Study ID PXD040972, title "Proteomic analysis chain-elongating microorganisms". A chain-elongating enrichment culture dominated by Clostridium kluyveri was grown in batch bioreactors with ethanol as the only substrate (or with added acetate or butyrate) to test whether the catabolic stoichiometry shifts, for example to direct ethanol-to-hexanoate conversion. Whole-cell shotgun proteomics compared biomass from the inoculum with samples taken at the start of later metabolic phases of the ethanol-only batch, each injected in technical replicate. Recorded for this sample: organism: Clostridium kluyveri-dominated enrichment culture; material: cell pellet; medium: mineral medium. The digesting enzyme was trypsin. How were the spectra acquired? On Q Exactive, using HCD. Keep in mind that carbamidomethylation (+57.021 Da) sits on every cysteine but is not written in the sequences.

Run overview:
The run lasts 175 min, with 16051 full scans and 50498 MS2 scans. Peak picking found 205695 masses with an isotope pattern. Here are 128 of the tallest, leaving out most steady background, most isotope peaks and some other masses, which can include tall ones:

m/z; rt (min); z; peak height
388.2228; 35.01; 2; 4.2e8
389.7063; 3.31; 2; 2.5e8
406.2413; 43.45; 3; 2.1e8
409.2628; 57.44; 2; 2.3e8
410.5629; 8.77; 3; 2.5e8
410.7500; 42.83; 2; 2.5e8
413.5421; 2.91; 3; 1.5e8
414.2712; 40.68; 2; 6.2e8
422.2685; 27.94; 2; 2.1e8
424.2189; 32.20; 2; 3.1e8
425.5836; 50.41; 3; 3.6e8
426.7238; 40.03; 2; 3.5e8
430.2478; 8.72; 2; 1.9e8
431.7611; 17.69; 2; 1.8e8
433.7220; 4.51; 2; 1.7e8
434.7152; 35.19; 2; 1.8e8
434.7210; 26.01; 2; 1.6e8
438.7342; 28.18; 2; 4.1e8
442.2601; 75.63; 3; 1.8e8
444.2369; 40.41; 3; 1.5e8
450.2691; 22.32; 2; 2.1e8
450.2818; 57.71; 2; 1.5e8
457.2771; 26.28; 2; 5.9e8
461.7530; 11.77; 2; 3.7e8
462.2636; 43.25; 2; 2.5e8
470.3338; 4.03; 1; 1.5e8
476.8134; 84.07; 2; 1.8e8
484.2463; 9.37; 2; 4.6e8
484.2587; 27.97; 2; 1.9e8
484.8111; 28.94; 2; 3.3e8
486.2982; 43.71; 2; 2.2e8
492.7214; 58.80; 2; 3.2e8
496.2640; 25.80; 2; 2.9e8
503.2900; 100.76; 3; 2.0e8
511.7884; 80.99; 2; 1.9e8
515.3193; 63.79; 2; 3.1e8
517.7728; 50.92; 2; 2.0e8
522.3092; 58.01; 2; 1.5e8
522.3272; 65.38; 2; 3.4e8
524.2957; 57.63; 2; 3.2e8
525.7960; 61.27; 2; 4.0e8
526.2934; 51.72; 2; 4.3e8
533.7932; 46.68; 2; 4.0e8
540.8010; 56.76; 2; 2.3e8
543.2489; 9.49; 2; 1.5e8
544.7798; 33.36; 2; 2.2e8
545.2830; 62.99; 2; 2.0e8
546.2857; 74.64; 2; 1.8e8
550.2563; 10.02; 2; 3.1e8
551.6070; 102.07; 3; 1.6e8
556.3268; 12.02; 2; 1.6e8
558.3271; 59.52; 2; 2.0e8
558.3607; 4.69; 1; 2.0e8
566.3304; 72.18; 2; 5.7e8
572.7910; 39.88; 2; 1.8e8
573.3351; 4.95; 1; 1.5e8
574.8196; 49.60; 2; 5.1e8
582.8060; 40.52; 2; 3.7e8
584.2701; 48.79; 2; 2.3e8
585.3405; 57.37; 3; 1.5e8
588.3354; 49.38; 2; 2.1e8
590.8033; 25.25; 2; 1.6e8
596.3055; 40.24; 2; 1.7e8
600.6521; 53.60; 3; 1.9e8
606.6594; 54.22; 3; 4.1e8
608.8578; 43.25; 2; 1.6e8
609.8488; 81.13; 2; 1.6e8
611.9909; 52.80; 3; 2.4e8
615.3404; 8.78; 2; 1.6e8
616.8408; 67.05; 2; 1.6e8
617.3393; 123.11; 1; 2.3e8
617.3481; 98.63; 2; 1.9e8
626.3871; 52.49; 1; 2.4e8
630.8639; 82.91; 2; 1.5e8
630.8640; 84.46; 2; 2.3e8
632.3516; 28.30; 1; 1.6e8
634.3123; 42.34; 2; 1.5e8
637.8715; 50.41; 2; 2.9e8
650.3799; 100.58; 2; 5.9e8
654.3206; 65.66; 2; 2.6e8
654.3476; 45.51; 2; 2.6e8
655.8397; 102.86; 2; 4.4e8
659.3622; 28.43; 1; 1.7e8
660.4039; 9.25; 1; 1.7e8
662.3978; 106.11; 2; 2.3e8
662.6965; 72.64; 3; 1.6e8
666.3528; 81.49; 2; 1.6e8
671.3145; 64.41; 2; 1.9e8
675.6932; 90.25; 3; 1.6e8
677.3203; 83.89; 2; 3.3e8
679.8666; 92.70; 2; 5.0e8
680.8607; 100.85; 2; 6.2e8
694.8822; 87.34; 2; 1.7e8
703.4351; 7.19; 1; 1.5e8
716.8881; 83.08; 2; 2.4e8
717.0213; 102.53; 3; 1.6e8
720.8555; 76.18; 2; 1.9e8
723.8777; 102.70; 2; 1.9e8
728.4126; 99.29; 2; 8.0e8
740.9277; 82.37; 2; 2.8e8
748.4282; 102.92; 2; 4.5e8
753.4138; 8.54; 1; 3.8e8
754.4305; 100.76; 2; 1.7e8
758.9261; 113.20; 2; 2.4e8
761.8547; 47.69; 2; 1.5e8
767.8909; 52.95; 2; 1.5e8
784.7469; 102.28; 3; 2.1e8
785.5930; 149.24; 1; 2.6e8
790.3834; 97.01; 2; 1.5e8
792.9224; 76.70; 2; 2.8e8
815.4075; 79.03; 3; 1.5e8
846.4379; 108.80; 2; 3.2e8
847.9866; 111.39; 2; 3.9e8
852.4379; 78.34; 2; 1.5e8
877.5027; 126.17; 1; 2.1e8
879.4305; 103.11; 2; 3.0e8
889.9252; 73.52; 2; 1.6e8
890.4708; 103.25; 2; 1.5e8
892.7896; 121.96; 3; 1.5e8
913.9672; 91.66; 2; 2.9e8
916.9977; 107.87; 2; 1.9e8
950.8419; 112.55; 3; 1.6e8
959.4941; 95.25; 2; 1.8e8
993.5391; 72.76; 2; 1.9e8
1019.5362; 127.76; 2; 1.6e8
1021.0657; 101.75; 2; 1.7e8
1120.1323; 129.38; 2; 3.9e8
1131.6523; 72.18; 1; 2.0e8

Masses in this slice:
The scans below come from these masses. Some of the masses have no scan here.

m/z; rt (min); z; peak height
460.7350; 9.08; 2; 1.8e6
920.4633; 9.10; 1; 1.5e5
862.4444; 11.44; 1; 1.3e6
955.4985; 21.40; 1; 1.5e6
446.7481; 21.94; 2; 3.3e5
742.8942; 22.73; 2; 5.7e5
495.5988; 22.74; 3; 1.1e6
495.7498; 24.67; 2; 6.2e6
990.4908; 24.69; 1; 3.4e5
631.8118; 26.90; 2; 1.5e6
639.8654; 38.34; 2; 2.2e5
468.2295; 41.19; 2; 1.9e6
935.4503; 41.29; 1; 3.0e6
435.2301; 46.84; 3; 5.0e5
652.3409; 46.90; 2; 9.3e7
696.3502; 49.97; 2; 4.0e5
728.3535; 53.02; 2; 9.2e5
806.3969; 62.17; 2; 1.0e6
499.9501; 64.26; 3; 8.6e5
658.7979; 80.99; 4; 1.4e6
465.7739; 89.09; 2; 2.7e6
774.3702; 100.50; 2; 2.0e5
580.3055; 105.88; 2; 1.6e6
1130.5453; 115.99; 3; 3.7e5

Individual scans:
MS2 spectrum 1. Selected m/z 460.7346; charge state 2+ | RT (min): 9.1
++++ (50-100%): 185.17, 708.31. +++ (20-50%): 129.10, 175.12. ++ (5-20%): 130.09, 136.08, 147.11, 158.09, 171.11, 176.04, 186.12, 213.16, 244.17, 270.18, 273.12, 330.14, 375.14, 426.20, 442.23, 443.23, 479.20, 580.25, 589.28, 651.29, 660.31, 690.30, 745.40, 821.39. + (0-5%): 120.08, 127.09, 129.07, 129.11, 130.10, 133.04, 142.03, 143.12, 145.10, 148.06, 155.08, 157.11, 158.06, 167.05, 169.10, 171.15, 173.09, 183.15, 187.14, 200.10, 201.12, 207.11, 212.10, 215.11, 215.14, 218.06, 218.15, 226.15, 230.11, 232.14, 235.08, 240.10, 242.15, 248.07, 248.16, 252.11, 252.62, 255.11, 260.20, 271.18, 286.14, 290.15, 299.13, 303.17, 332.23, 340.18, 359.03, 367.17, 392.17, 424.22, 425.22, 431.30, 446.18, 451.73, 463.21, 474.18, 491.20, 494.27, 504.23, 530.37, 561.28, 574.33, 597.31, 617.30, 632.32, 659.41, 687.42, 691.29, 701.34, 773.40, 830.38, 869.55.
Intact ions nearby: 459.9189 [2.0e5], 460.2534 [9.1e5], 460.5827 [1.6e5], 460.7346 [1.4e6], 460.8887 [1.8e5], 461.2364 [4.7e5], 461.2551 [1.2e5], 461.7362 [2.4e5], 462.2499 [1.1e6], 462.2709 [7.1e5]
Top candidate: VIGATSCGR [0.99]
Peak assignments:
y7 708.31
a2 185.17
y1 175.12
y5 580.25
b2 213.16
y1-17 158.09
b3 270.18
y8 821.39
y6 651.29
y7-18 690.30
int. IG 171.11
y4 479.20
y3-17 375.14
y7-17 691.29
int. AT-18 155.08
y1-18 157.11
y2 232.14
int. GA 129.07
y3 392.17
int. AT-28 145.10
int. GAT-18 212.10
int. GAT 230.11
int. IG-28 143.12
imm. C(cam) 133.04
imm. R 129.11
int. CG 218.06
int. IGA 242.15
int. AT 173.09
precursor-18(2+) 451.73
y2-17 215.11
int. SC 248.07

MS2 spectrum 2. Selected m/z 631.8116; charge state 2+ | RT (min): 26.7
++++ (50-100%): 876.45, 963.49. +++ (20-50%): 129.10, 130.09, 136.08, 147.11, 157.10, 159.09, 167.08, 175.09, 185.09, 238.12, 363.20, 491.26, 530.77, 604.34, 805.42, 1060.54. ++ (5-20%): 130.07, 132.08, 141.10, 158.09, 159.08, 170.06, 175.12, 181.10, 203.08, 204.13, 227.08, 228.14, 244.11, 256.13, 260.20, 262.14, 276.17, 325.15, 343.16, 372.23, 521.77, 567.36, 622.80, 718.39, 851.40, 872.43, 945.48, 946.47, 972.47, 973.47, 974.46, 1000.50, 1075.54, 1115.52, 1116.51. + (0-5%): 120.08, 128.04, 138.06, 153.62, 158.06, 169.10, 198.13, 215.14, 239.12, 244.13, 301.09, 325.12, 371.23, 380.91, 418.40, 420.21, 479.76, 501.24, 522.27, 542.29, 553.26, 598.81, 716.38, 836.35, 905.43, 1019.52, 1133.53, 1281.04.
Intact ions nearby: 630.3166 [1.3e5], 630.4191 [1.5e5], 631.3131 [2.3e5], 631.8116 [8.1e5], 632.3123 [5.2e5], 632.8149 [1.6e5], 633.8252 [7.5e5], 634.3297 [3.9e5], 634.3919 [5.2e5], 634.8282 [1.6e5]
Top candidate: MAPSASNLQSTR [0.99]
Peak assignments:
y9 963.49
y8 876.45
y10 1060.54
y7 805.42
y10(2+) 530.77
int. PS-28 157.10
int. PS 185.09
y4 491.26
a2 175.09
int. APS-18 238.12
y3 363.20
int. PS-18 167.08
y5 604.34
y6 718.39
y1 175.12
int. APS 256.13
b2 203.08
precursor-18(2+) 622.80
y9-18 945.48
y2 276.17
int. AP-28 141.10
y10-18(2+) 521.77
y1-17 158.09
int. NL 228.14
int. PSAS 343.16
int. AP 169.10

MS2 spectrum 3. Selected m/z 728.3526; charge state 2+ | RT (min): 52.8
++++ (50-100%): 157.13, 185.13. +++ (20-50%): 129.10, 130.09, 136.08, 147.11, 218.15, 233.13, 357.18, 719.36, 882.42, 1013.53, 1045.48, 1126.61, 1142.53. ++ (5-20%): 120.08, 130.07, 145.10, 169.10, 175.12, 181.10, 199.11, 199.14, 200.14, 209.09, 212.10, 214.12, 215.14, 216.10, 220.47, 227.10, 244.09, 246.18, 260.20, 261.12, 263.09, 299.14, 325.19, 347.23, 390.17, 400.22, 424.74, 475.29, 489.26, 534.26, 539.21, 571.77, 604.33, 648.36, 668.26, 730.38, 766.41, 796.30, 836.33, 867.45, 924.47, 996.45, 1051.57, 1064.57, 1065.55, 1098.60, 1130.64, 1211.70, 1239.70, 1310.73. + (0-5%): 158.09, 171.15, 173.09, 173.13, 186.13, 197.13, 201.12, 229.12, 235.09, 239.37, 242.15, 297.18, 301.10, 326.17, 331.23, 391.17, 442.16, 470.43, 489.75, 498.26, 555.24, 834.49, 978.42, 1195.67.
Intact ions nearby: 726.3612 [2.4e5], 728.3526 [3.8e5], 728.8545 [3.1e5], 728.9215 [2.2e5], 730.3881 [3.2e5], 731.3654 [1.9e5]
Top candidate: ALEPYYDEQTVK [0.99]
Peak assignments:
a2 157.13
b2 185.13
imm. Y 136.08
y9 1142.53
y1 147.11
y1-18 129.10
y7 882.42
y1-17 130.09
y6 719.36
y8 1045.48
y5 604.33
y9(2+) 571.77
y4 475.29
int. PYYDE 668.26
int. EPY 390.17
y2 246.18
int. PYYD 539.21
y3 347.23
int. YYD 442.16

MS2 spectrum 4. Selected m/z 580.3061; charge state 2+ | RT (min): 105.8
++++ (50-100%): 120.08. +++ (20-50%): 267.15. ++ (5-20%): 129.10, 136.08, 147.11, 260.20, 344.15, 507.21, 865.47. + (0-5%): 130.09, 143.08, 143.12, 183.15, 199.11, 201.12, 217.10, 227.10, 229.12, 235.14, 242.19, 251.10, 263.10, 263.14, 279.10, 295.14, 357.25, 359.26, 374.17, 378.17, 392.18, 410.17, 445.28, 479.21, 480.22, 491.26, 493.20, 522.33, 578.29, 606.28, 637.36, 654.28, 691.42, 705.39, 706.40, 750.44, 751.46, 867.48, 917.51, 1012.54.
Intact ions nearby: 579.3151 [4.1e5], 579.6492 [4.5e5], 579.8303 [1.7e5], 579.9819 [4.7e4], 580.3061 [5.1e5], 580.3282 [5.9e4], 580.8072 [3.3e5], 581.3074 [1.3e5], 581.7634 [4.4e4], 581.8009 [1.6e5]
Top candidate: FFDLDYVIK [0.99]
Peak assignments:
imm. F 120.08
a2 267.15
int. DLD 344.15
y7 865.47
int. DLDY 507.21
y2 260.20
y1 147.11
imm. Y 136.08
y1-18 129.10
int. DY 279.10
y4 522.33
int. DYV 378.17
int. DL 229.12
y8 1012.54
y1-17 130.09
int. DL-28 201.12
int. LDY 392.18
y3 359.26
y6 750.44
int. DY-28 251.10
y5 637.36
int. YV 263.14
b2 295.14
int. YV-28 235.14
b3 410.17
int. FD 263.10
y2-18 242.19

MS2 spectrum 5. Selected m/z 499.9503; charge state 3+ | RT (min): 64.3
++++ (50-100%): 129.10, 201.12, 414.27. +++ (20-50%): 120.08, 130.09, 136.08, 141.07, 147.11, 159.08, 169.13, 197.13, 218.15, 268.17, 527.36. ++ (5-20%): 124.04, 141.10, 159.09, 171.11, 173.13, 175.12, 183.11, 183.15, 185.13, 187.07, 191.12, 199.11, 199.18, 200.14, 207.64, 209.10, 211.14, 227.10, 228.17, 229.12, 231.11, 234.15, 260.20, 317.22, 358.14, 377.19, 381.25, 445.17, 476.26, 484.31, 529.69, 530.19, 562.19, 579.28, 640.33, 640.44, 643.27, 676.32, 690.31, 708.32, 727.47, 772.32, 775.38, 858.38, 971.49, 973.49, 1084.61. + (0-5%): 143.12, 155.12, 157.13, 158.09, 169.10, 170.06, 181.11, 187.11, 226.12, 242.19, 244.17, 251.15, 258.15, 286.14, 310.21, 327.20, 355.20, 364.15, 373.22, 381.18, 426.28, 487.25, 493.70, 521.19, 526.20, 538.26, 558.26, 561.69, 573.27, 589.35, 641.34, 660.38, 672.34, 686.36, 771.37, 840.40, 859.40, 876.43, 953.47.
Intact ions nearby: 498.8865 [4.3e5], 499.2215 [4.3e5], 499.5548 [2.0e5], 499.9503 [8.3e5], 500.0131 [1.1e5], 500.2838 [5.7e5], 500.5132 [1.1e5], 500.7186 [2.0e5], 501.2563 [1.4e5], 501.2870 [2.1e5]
Top candidate: GEVKPEMSLLPVAK [0.99]
Peak assignments:
y1-18 129.10
y4 414.27
y2-17 201.12
y2 218.15
y1 147.11
y1-17 130.09
int. PVA 268.17
y5 527.36
a2 159.08
b2 187.07
b6 640.33
y7 727.47
y2-18 200.14
int. PEM 358.14
y3 317.22
y6 640.44
b4-17(2+) 199.11
int. LPVA 381.25
int. PEMS 445.17
y4(2+) 207.64
y10 1084.61
b9 971.49
int. PEMSL 558.26
int. KPE 355.20
b8-18 840.40
b3 286.14
b7 771.37
a3 258.15
int. LPV 310.21
b9-18 953.47

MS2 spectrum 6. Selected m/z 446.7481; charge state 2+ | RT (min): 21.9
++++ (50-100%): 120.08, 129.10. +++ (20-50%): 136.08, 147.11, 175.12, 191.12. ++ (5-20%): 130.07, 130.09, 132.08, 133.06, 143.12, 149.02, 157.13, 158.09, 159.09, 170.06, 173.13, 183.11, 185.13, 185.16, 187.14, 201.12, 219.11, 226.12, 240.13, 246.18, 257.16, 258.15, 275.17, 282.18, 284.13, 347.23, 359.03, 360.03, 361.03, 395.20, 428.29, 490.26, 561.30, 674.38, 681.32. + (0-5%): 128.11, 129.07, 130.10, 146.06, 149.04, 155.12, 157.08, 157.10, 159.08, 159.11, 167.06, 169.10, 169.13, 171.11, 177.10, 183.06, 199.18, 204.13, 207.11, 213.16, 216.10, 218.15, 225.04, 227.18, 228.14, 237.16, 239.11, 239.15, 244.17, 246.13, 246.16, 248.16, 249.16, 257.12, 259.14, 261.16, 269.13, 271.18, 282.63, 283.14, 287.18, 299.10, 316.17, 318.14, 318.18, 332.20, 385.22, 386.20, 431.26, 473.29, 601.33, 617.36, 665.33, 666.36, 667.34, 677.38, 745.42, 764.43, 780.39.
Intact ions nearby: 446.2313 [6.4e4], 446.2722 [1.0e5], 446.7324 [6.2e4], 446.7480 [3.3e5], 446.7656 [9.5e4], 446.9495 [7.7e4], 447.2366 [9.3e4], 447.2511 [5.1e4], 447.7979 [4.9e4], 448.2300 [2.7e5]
Top candidate: FALASQQK [0.99]
Peak assignments:
imm. F 120.08
y1-18 129.10
a2 191.12
y1 147.11
y5 561.30
b2 219.11
y1-17 130.09
y6 674.38
b5 490.26
y2-17 258.15
y2-18 257.16
y2 275.17
b4-18 385.22
y7 745.42
y3-17 386.20
b3 332.20

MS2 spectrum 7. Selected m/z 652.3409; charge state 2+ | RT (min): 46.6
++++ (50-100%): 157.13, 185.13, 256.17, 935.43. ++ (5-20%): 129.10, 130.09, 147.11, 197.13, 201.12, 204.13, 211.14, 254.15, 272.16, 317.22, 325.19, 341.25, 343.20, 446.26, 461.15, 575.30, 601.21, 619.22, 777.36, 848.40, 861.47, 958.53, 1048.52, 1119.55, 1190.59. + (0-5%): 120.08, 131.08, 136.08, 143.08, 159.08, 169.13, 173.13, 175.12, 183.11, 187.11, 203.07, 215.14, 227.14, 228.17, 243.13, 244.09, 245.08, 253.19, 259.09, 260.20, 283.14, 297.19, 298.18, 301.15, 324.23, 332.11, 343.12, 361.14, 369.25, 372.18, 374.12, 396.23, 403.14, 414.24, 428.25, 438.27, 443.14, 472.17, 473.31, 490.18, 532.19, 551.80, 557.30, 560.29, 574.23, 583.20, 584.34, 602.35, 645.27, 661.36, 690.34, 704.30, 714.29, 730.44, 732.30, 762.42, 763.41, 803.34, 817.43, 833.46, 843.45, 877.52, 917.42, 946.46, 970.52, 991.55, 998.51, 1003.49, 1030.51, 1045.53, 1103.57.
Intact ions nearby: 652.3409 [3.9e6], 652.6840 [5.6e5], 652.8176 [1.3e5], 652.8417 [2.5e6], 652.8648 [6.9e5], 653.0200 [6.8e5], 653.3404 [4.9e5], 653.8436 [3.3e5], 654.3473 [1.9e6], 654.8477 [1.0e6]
Top candidate: IAAISASDEEIGK [0.99]
Peak assignments:
b2 185.13
a2 157.13
b3 256.17
y9 935.43
y11 1119.55
y3 317.22
y2 204.13
y8 848.40
y1-18 129.10
y7 777.36
y10 1048.52
a4 341.25
y1 147.11
y5 575.30
y4 446.26
y1-17 130.09
int. AIS-18 254.15
y12 1190.59
int. SDEE 461.15
int. AIS 272.16
int. AAIS 343.20
int. IS 201.12
y9-18 917.42
int. DEE 374.12
int. EE 259.09
int. SA 159.08
int. SDE 332.11
int. AA 143.08
int. SASD 361.14
int. IS-28 173.13
y5-18 557.30
int. IS-18 183.11
int. EI-28 215.14
b4 369.25
y4-18 428.25
int. EEI 372.18
int. DE 245.08
a3 228.17
int. SA-28 131.08
y2-17 187.11
int. EI 243.13
int. SD 203.07
int. ASDE 403.14
y10-18 1030.51
b5-18 438.27

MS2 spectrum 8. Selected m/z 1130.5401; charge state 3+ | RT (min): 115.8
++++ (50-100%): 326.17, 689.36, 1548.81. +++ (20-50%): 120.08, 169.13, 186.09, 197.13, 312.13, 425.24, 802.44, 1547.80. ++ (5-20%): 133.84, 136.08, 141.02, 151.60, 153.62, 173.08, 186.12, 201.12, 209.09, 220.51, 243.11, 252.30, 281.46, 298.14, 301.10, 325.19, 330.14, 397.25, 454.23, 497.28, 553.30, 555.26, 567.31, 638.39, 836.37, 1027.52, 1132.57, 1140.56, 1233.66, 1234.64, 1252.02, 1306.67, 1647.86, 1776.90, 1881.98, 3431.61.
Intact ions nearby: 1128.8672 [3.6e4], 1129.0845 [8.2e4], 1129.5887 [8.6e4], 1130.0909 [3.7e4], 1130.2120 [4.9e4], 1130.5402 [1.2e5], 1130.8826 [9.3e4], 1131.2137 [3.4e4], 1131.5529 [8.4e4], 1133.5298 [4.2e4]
Top candidate: NAGSIFLGDFSPEPLGDYMAGPNHVLPTSGTAR selected as M+1 [0.90]
Peak assignments:
y7 689.36
y8 802.44
b4-18 312.13
b2 186.09
imm. F 120.08
y20(2+) 1027.52
y13 1306.67
b3 243.11
b4 330.14
imm. Y 136.08
y22(2+) 1140.56

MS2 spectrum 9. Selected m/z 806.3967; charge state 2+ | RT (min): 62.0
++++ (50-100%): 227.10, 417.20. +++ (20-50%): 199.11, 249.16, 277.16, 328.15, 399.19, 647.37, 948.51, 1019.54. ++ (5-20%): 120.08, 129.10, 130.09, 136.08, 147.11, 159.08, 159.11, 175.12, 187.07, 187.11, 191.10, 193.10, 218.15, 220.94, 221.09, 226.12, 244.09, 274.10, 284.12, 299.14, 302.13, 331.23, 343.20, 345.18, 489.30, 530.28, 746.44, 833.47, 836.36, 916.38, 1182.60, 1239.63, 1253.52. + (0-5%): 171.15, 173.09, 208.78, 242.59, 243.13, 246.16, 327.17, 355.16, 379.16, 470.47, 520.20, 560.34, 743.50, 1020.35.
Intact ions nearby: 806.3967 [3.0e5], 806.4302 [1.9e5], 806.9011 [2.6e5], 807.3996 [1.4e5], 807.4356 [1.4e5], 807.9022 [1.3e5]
Top candidate: VSGEGYADSVSASALAK [0.99]
Peak assignments:
y11 1019.54
y7 647.37
y10 948.51
imm. Y 136.08
y9 833.47
y1-18 129.10
b3-18 226.12
y13 1239.63
y1 147.11
int. DSV 302.13
int. SGE 274.10
int. GEG 244.09
y5 489.30
b2 187.11
y2 218.15
int. DSV-18 284.12
a2 159.11
int. SVSA 345.18
y3 331.23
y1-17 130.09
y12 1182.60
y8 746.44
int. ASAL 343.20
y6 560.34
b4-18 355.16

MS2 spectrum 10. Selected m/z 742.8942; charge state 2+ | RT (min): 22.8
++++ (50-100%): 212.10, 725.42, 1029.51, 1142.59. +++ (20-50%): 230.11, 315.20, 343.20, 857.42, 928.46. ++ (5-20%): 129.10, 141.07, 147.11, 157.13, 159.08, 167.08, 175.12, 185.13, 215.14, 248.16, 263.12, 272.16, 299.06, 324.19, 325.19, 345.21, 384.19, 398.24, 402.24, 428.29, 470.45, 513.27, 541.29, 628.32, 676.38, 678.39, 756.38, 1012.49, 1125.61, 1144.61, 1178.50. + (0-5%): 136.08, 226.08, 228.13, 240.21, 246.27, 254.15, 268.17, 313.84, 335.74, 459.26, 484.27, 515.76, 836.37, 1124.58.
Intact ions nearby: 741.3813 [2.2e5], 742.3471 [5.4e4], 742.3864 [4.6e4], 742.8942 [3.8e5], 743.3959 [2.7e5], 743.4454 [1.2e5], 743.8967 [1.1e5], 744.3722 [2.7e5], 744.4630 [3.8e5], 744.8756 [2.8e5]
Top candidate: ASAIITATQSGHTAR [0.99]
Peak assignments:
y10 1029.51
b3-18 212.10
y11 1142.59
a4 315.20
b4 343.20
y9 928.46
y8 857.42
b3 230.11
y6 628.32
int. AI-28 157.13
y1 175.12
y7 756.38
y10-17 1012.49
y5 541.29
int. SAI 272.16
int. AI 185.13
b2 159.08
int. IT 215.14
b2-18 141.07
b4-18 325.19
y4 484.27
y11-18 1124.58
int. SAI-18 254.15

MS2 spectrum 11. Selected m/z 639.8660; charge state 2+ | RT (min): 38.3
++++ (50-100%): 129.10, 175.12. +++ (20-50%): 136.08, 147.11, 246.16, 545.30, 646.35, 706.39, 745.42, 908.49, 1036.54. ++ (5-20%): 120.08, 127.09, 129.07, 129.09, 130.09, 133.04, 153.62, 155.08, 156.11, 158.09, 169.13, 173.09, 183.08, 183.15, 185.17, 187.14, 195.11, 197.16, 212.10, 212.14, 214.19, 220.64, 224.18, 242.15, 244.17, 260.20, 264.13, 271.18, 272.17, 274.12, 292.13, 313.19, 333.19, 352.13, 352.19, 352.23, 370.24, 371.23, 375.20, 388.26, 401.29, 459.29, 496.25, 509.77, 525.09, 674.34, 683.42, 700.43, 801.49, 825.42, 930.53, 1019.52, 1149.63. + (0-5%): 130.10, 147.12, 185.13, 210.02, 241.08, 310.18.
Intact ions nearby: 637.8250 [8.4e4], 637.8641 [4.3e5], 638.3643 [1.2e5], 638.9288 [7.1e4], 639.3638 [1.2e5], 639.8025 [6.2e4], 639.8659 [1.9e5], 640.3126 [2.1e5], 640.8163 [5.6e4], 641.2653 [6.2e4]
Top candidate: KIQYVTGIEAR selected as M+1 [0.99]
Peak assignments:
y1 175.12
y9 1036.54
imm. Y 136.08
y8 908.49
y6 646.35
y2 246.16
y7 745.42
y5 545.30
y10 1149.63
y1-17 158.09
b3 370.24
y9-17 1019.52
int. VTGI 371.23
a2 214.19
y3 375.20
b2-18 224.18
b3-18 352.23
y9-18(2+) 509.77

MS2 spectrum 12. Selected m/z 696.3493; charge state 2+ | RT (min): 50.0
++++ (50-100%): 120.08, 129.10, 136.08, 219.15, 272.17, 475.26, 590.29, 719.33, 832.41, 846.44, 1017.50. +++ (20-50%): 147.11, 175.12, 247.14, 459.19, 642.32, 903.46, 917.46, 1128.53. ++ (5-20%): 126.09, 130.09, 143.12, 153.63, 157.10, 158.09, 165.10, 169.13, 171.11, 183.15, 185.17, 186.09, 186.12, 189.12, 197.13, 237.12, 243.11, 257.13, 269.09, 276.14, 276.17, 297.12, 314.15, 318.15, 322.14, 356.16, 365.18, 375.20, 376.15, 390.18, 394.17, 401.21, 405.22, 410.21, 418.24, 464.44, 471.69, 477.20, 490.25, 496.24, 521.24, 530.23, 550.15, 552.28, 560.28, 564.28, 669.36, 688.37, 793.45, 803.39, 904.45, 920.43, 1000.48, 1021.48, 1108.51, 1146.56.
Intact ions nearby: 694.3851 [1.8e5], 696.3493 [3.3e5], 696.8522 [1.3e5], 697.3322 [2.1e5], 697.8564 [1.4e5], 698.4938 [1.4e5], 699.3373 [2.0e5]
Top candidate: VFQNALEN(deam)GGSVR [0.99]
Peak assignments:
y5 475.26
imm. F 120.08
y6 590.29
y8 832.41
y10 1017.50
a2 219.15
y7 719.33
y1 175.12
y9 903.46
b2 247.14
y11-17 1128.53
int. QN 243.11
y4-17 401.21
int. FQ 276.14
y4 418.24
y10-17 1000.48
y11-18(2+) 564.28
int. QNA 314.15
b3 375.20
int. NA 186.09
int. FQN 390.18
b5 560.28
y1-17 158.09

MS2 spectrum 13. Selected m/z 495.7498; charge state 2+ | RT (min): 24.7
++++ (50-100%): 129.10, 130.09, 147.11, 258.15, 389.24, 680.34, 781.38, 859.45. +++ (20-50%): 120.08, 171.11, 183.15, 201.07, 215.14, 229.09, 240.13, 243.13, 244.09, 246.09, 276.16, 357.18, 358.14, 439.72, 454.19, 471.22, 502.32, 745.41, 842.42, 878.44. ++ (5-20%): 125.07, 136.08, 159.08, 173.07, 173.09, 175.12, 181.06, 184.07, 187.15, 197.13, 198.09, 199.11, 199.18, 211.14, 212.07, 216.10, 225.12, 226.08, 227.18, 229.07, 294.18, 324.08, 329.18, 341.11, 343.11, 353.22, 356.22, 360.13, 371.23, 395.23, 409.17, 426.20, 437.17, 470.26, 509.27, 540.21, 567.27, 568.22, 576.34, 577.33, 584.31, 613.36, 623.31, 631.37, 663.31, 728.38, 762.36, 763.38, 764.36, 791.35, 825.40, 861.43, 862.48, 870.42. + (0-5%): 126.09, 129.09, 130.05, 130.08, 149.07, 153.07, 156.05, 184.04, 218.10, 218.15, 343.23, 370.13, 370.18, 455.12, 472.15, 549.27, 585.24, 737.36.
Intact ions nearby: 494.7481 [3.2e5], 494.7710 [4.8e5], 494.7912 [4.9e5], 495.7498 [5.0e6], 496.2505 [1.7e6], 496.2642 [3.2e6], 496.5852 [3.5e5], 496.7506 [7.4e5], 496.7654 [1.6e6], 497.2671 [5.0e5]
Top candidate: MNNELIEK [0.99]
Peak assignments:
y1-18 129.10
y1 147.11
y2-18 258.15
y1-17 130.09
y3 389.24
y7 859.45
y2 276.16
int. NEL 357.18
int. NNE 358.14
y4 502.32
y6 745.41
b2 246.09
int. NNEL 471.22
y7-17 842.42
y5 631.37
b2-17 229.07
b3-17 343.11
y5-18 613.36
y6-17 728.38
int. ELI 356.22
int. NELI 470.26
b3 360.13
y3-18 371.23
a2 218.10
b4-17 472.15

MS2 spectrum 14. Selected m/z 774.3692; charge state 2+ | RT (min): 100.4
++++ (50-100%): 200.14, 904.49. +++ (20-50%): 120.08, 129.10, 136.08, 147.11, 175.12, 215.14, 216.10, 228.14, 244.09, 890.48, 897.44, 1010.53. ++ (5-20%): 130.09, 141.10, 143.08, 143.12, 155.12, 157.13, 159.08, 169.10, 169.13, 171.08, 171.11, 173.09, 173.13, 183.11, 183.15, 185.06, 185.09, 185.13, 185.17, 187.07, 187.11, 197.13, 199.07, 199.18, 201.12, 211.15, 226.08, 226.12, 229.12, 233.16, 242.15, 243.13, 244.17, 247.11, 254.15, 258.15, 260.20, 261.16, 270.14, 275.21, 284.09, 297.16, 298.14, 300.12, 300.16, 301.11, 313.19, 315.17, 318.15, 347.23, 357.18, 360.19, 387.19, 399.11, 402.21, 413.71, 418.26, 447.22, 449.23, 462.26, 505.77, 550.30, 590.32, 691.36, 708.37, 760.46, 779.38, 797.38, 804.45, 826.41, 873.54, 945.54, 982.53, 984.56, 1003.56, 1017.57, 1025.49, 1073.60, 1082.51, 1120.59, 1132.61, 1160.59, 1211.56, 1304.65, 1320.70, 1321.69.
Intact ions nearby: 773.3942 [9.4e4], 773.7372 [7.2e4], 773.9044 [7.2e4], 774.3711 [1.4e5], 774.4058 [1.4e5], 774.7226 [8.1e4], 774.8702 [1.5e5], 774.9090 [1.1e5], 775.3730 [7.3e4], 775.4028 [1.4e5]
Top candidate: NEGDDLPVSAFLDR [0.95]
Peak assignments:
y8 904.49
y1 175.12
imm. F 120.08
b2 244.09
a2 216.10
y12 1304.65
y9 1017.57
y6 708.37
b2-18 226.08
b4-17 399.11
b3-17 284.09
y10 1132.61
b3 301.11
y4 550.30
int. AFLD 447.22
int. VSA 258.15

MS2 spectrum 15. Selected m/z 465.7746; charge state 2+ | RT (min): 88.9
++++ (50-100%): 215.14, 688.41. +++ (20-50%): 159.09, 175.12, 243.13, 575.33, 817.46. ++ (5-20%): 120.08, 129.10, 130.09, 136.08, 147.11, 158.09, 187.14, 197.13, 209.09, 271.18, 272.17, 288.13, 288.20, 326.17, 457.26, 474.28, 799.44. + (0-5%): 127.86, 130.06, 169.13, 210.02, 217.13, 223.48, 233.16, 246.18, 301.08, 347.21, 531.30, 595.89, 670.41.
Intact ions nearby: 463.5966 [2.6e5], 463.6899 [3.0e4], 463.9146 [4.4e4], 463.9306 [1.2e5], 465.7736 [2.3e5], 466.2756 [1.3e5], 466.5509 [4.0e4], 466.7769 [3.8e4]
Top candidate: IELTWLR [0.99]
Peak assignments:
y5 688.41
a2 215.14
y6 817.46
b2 243.13
y4 575.33
y1 175.12
imm. W 159.09
y3 474.28
y2 288.20
precursor-17(2+) 457.26
y6-18 799.44
int. TW 288.13
y2-17 271.18
y1-17 158.09
y5-18 670.41

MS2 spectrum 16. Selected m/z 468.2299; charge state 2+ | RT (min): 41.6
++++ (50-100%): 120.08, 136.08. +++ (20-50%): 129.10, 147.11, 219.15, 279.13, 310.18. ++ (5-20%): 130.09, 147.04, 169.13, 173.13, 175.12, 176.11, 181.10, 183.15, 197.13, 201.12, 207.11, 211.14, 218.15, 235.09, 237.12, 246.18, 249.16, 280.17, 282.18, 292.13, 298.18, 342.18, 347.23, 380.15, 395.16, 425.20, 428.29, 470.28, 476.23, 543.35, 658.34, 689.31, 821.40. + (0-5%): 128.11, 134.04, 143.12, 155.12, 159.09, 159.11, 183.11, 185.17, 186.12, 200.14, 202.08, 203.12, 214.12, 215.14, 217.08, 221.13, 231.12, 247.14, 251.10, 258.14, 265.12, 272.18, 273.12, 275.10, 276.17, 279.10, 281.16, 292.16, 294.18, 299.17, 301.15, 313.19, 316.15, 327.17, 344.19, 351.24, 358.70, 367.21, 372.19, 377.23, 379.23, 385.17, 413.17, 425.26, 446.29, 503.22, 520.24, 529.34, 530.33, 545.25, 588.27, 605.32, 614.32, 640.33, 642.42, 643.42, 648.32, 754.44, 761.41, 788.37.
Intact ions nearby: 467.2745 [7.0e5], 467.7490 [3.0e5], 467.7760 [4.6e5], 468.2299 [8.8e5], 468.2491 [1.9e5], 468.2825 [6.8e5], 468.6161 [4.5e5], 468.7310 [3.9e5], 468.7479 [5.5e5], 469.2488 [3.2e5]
Top candidate: FVTYDYK [0.99]
Peak assignments:
imm. F 120.08
imm. Y 136.08
y1-18 129.10
a2 219.15
y1 147.11
y2 310.18
y1-17 130.09
y5 689.31
int. TYD 380.15
y3 425.20
b2 247.14
y4 588.27
y2-18 292.16
y6 788.37

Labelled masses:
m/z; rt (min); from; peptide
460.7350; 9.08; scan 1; VIGATSCGR
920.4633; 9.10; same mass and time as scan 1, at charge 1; VIGATSCGR
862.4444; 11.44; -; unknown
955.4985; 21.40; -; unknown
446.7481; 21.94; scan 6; FALASQQK
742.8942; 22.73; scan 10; ASAIITATQSGHTAR
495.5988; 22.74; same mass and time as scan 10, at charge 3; ASAIITATQSGHTAR
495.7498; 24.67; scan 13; MNNELIEK
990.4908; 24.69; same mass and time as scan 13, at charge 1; MNNELIEK
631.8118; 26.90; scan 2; MAPSASNLQSTR
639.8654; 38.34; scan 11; KIQYVTGIEAR selected as M+1
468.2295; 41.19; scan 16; FVTYDYK
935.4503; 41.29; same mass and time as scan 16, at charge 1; FVTYDYK
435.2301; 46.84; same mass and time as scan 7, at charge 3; IAAISASDEEIGK
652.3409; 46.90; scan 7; IAAISASDEEIGK
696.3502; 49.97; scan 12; VFQNALEN(deam)GGSVR
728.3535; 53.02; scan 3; ALEPYYDEQTVK
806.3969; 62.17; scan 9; VSGEGYADSVSASALAK
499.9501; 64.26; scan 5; GEVKPEMSLLPVAK
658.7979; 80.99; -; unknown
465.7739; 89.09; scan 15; IELTWLR
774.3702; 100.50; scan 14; NEGDDLPVSAFLDR
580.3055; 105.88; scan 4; FFDLDYVIK
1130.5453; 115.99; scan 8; NAGSIFLGDFSPEPLGDYMAGPNHVLPTSGTAR selected as M+1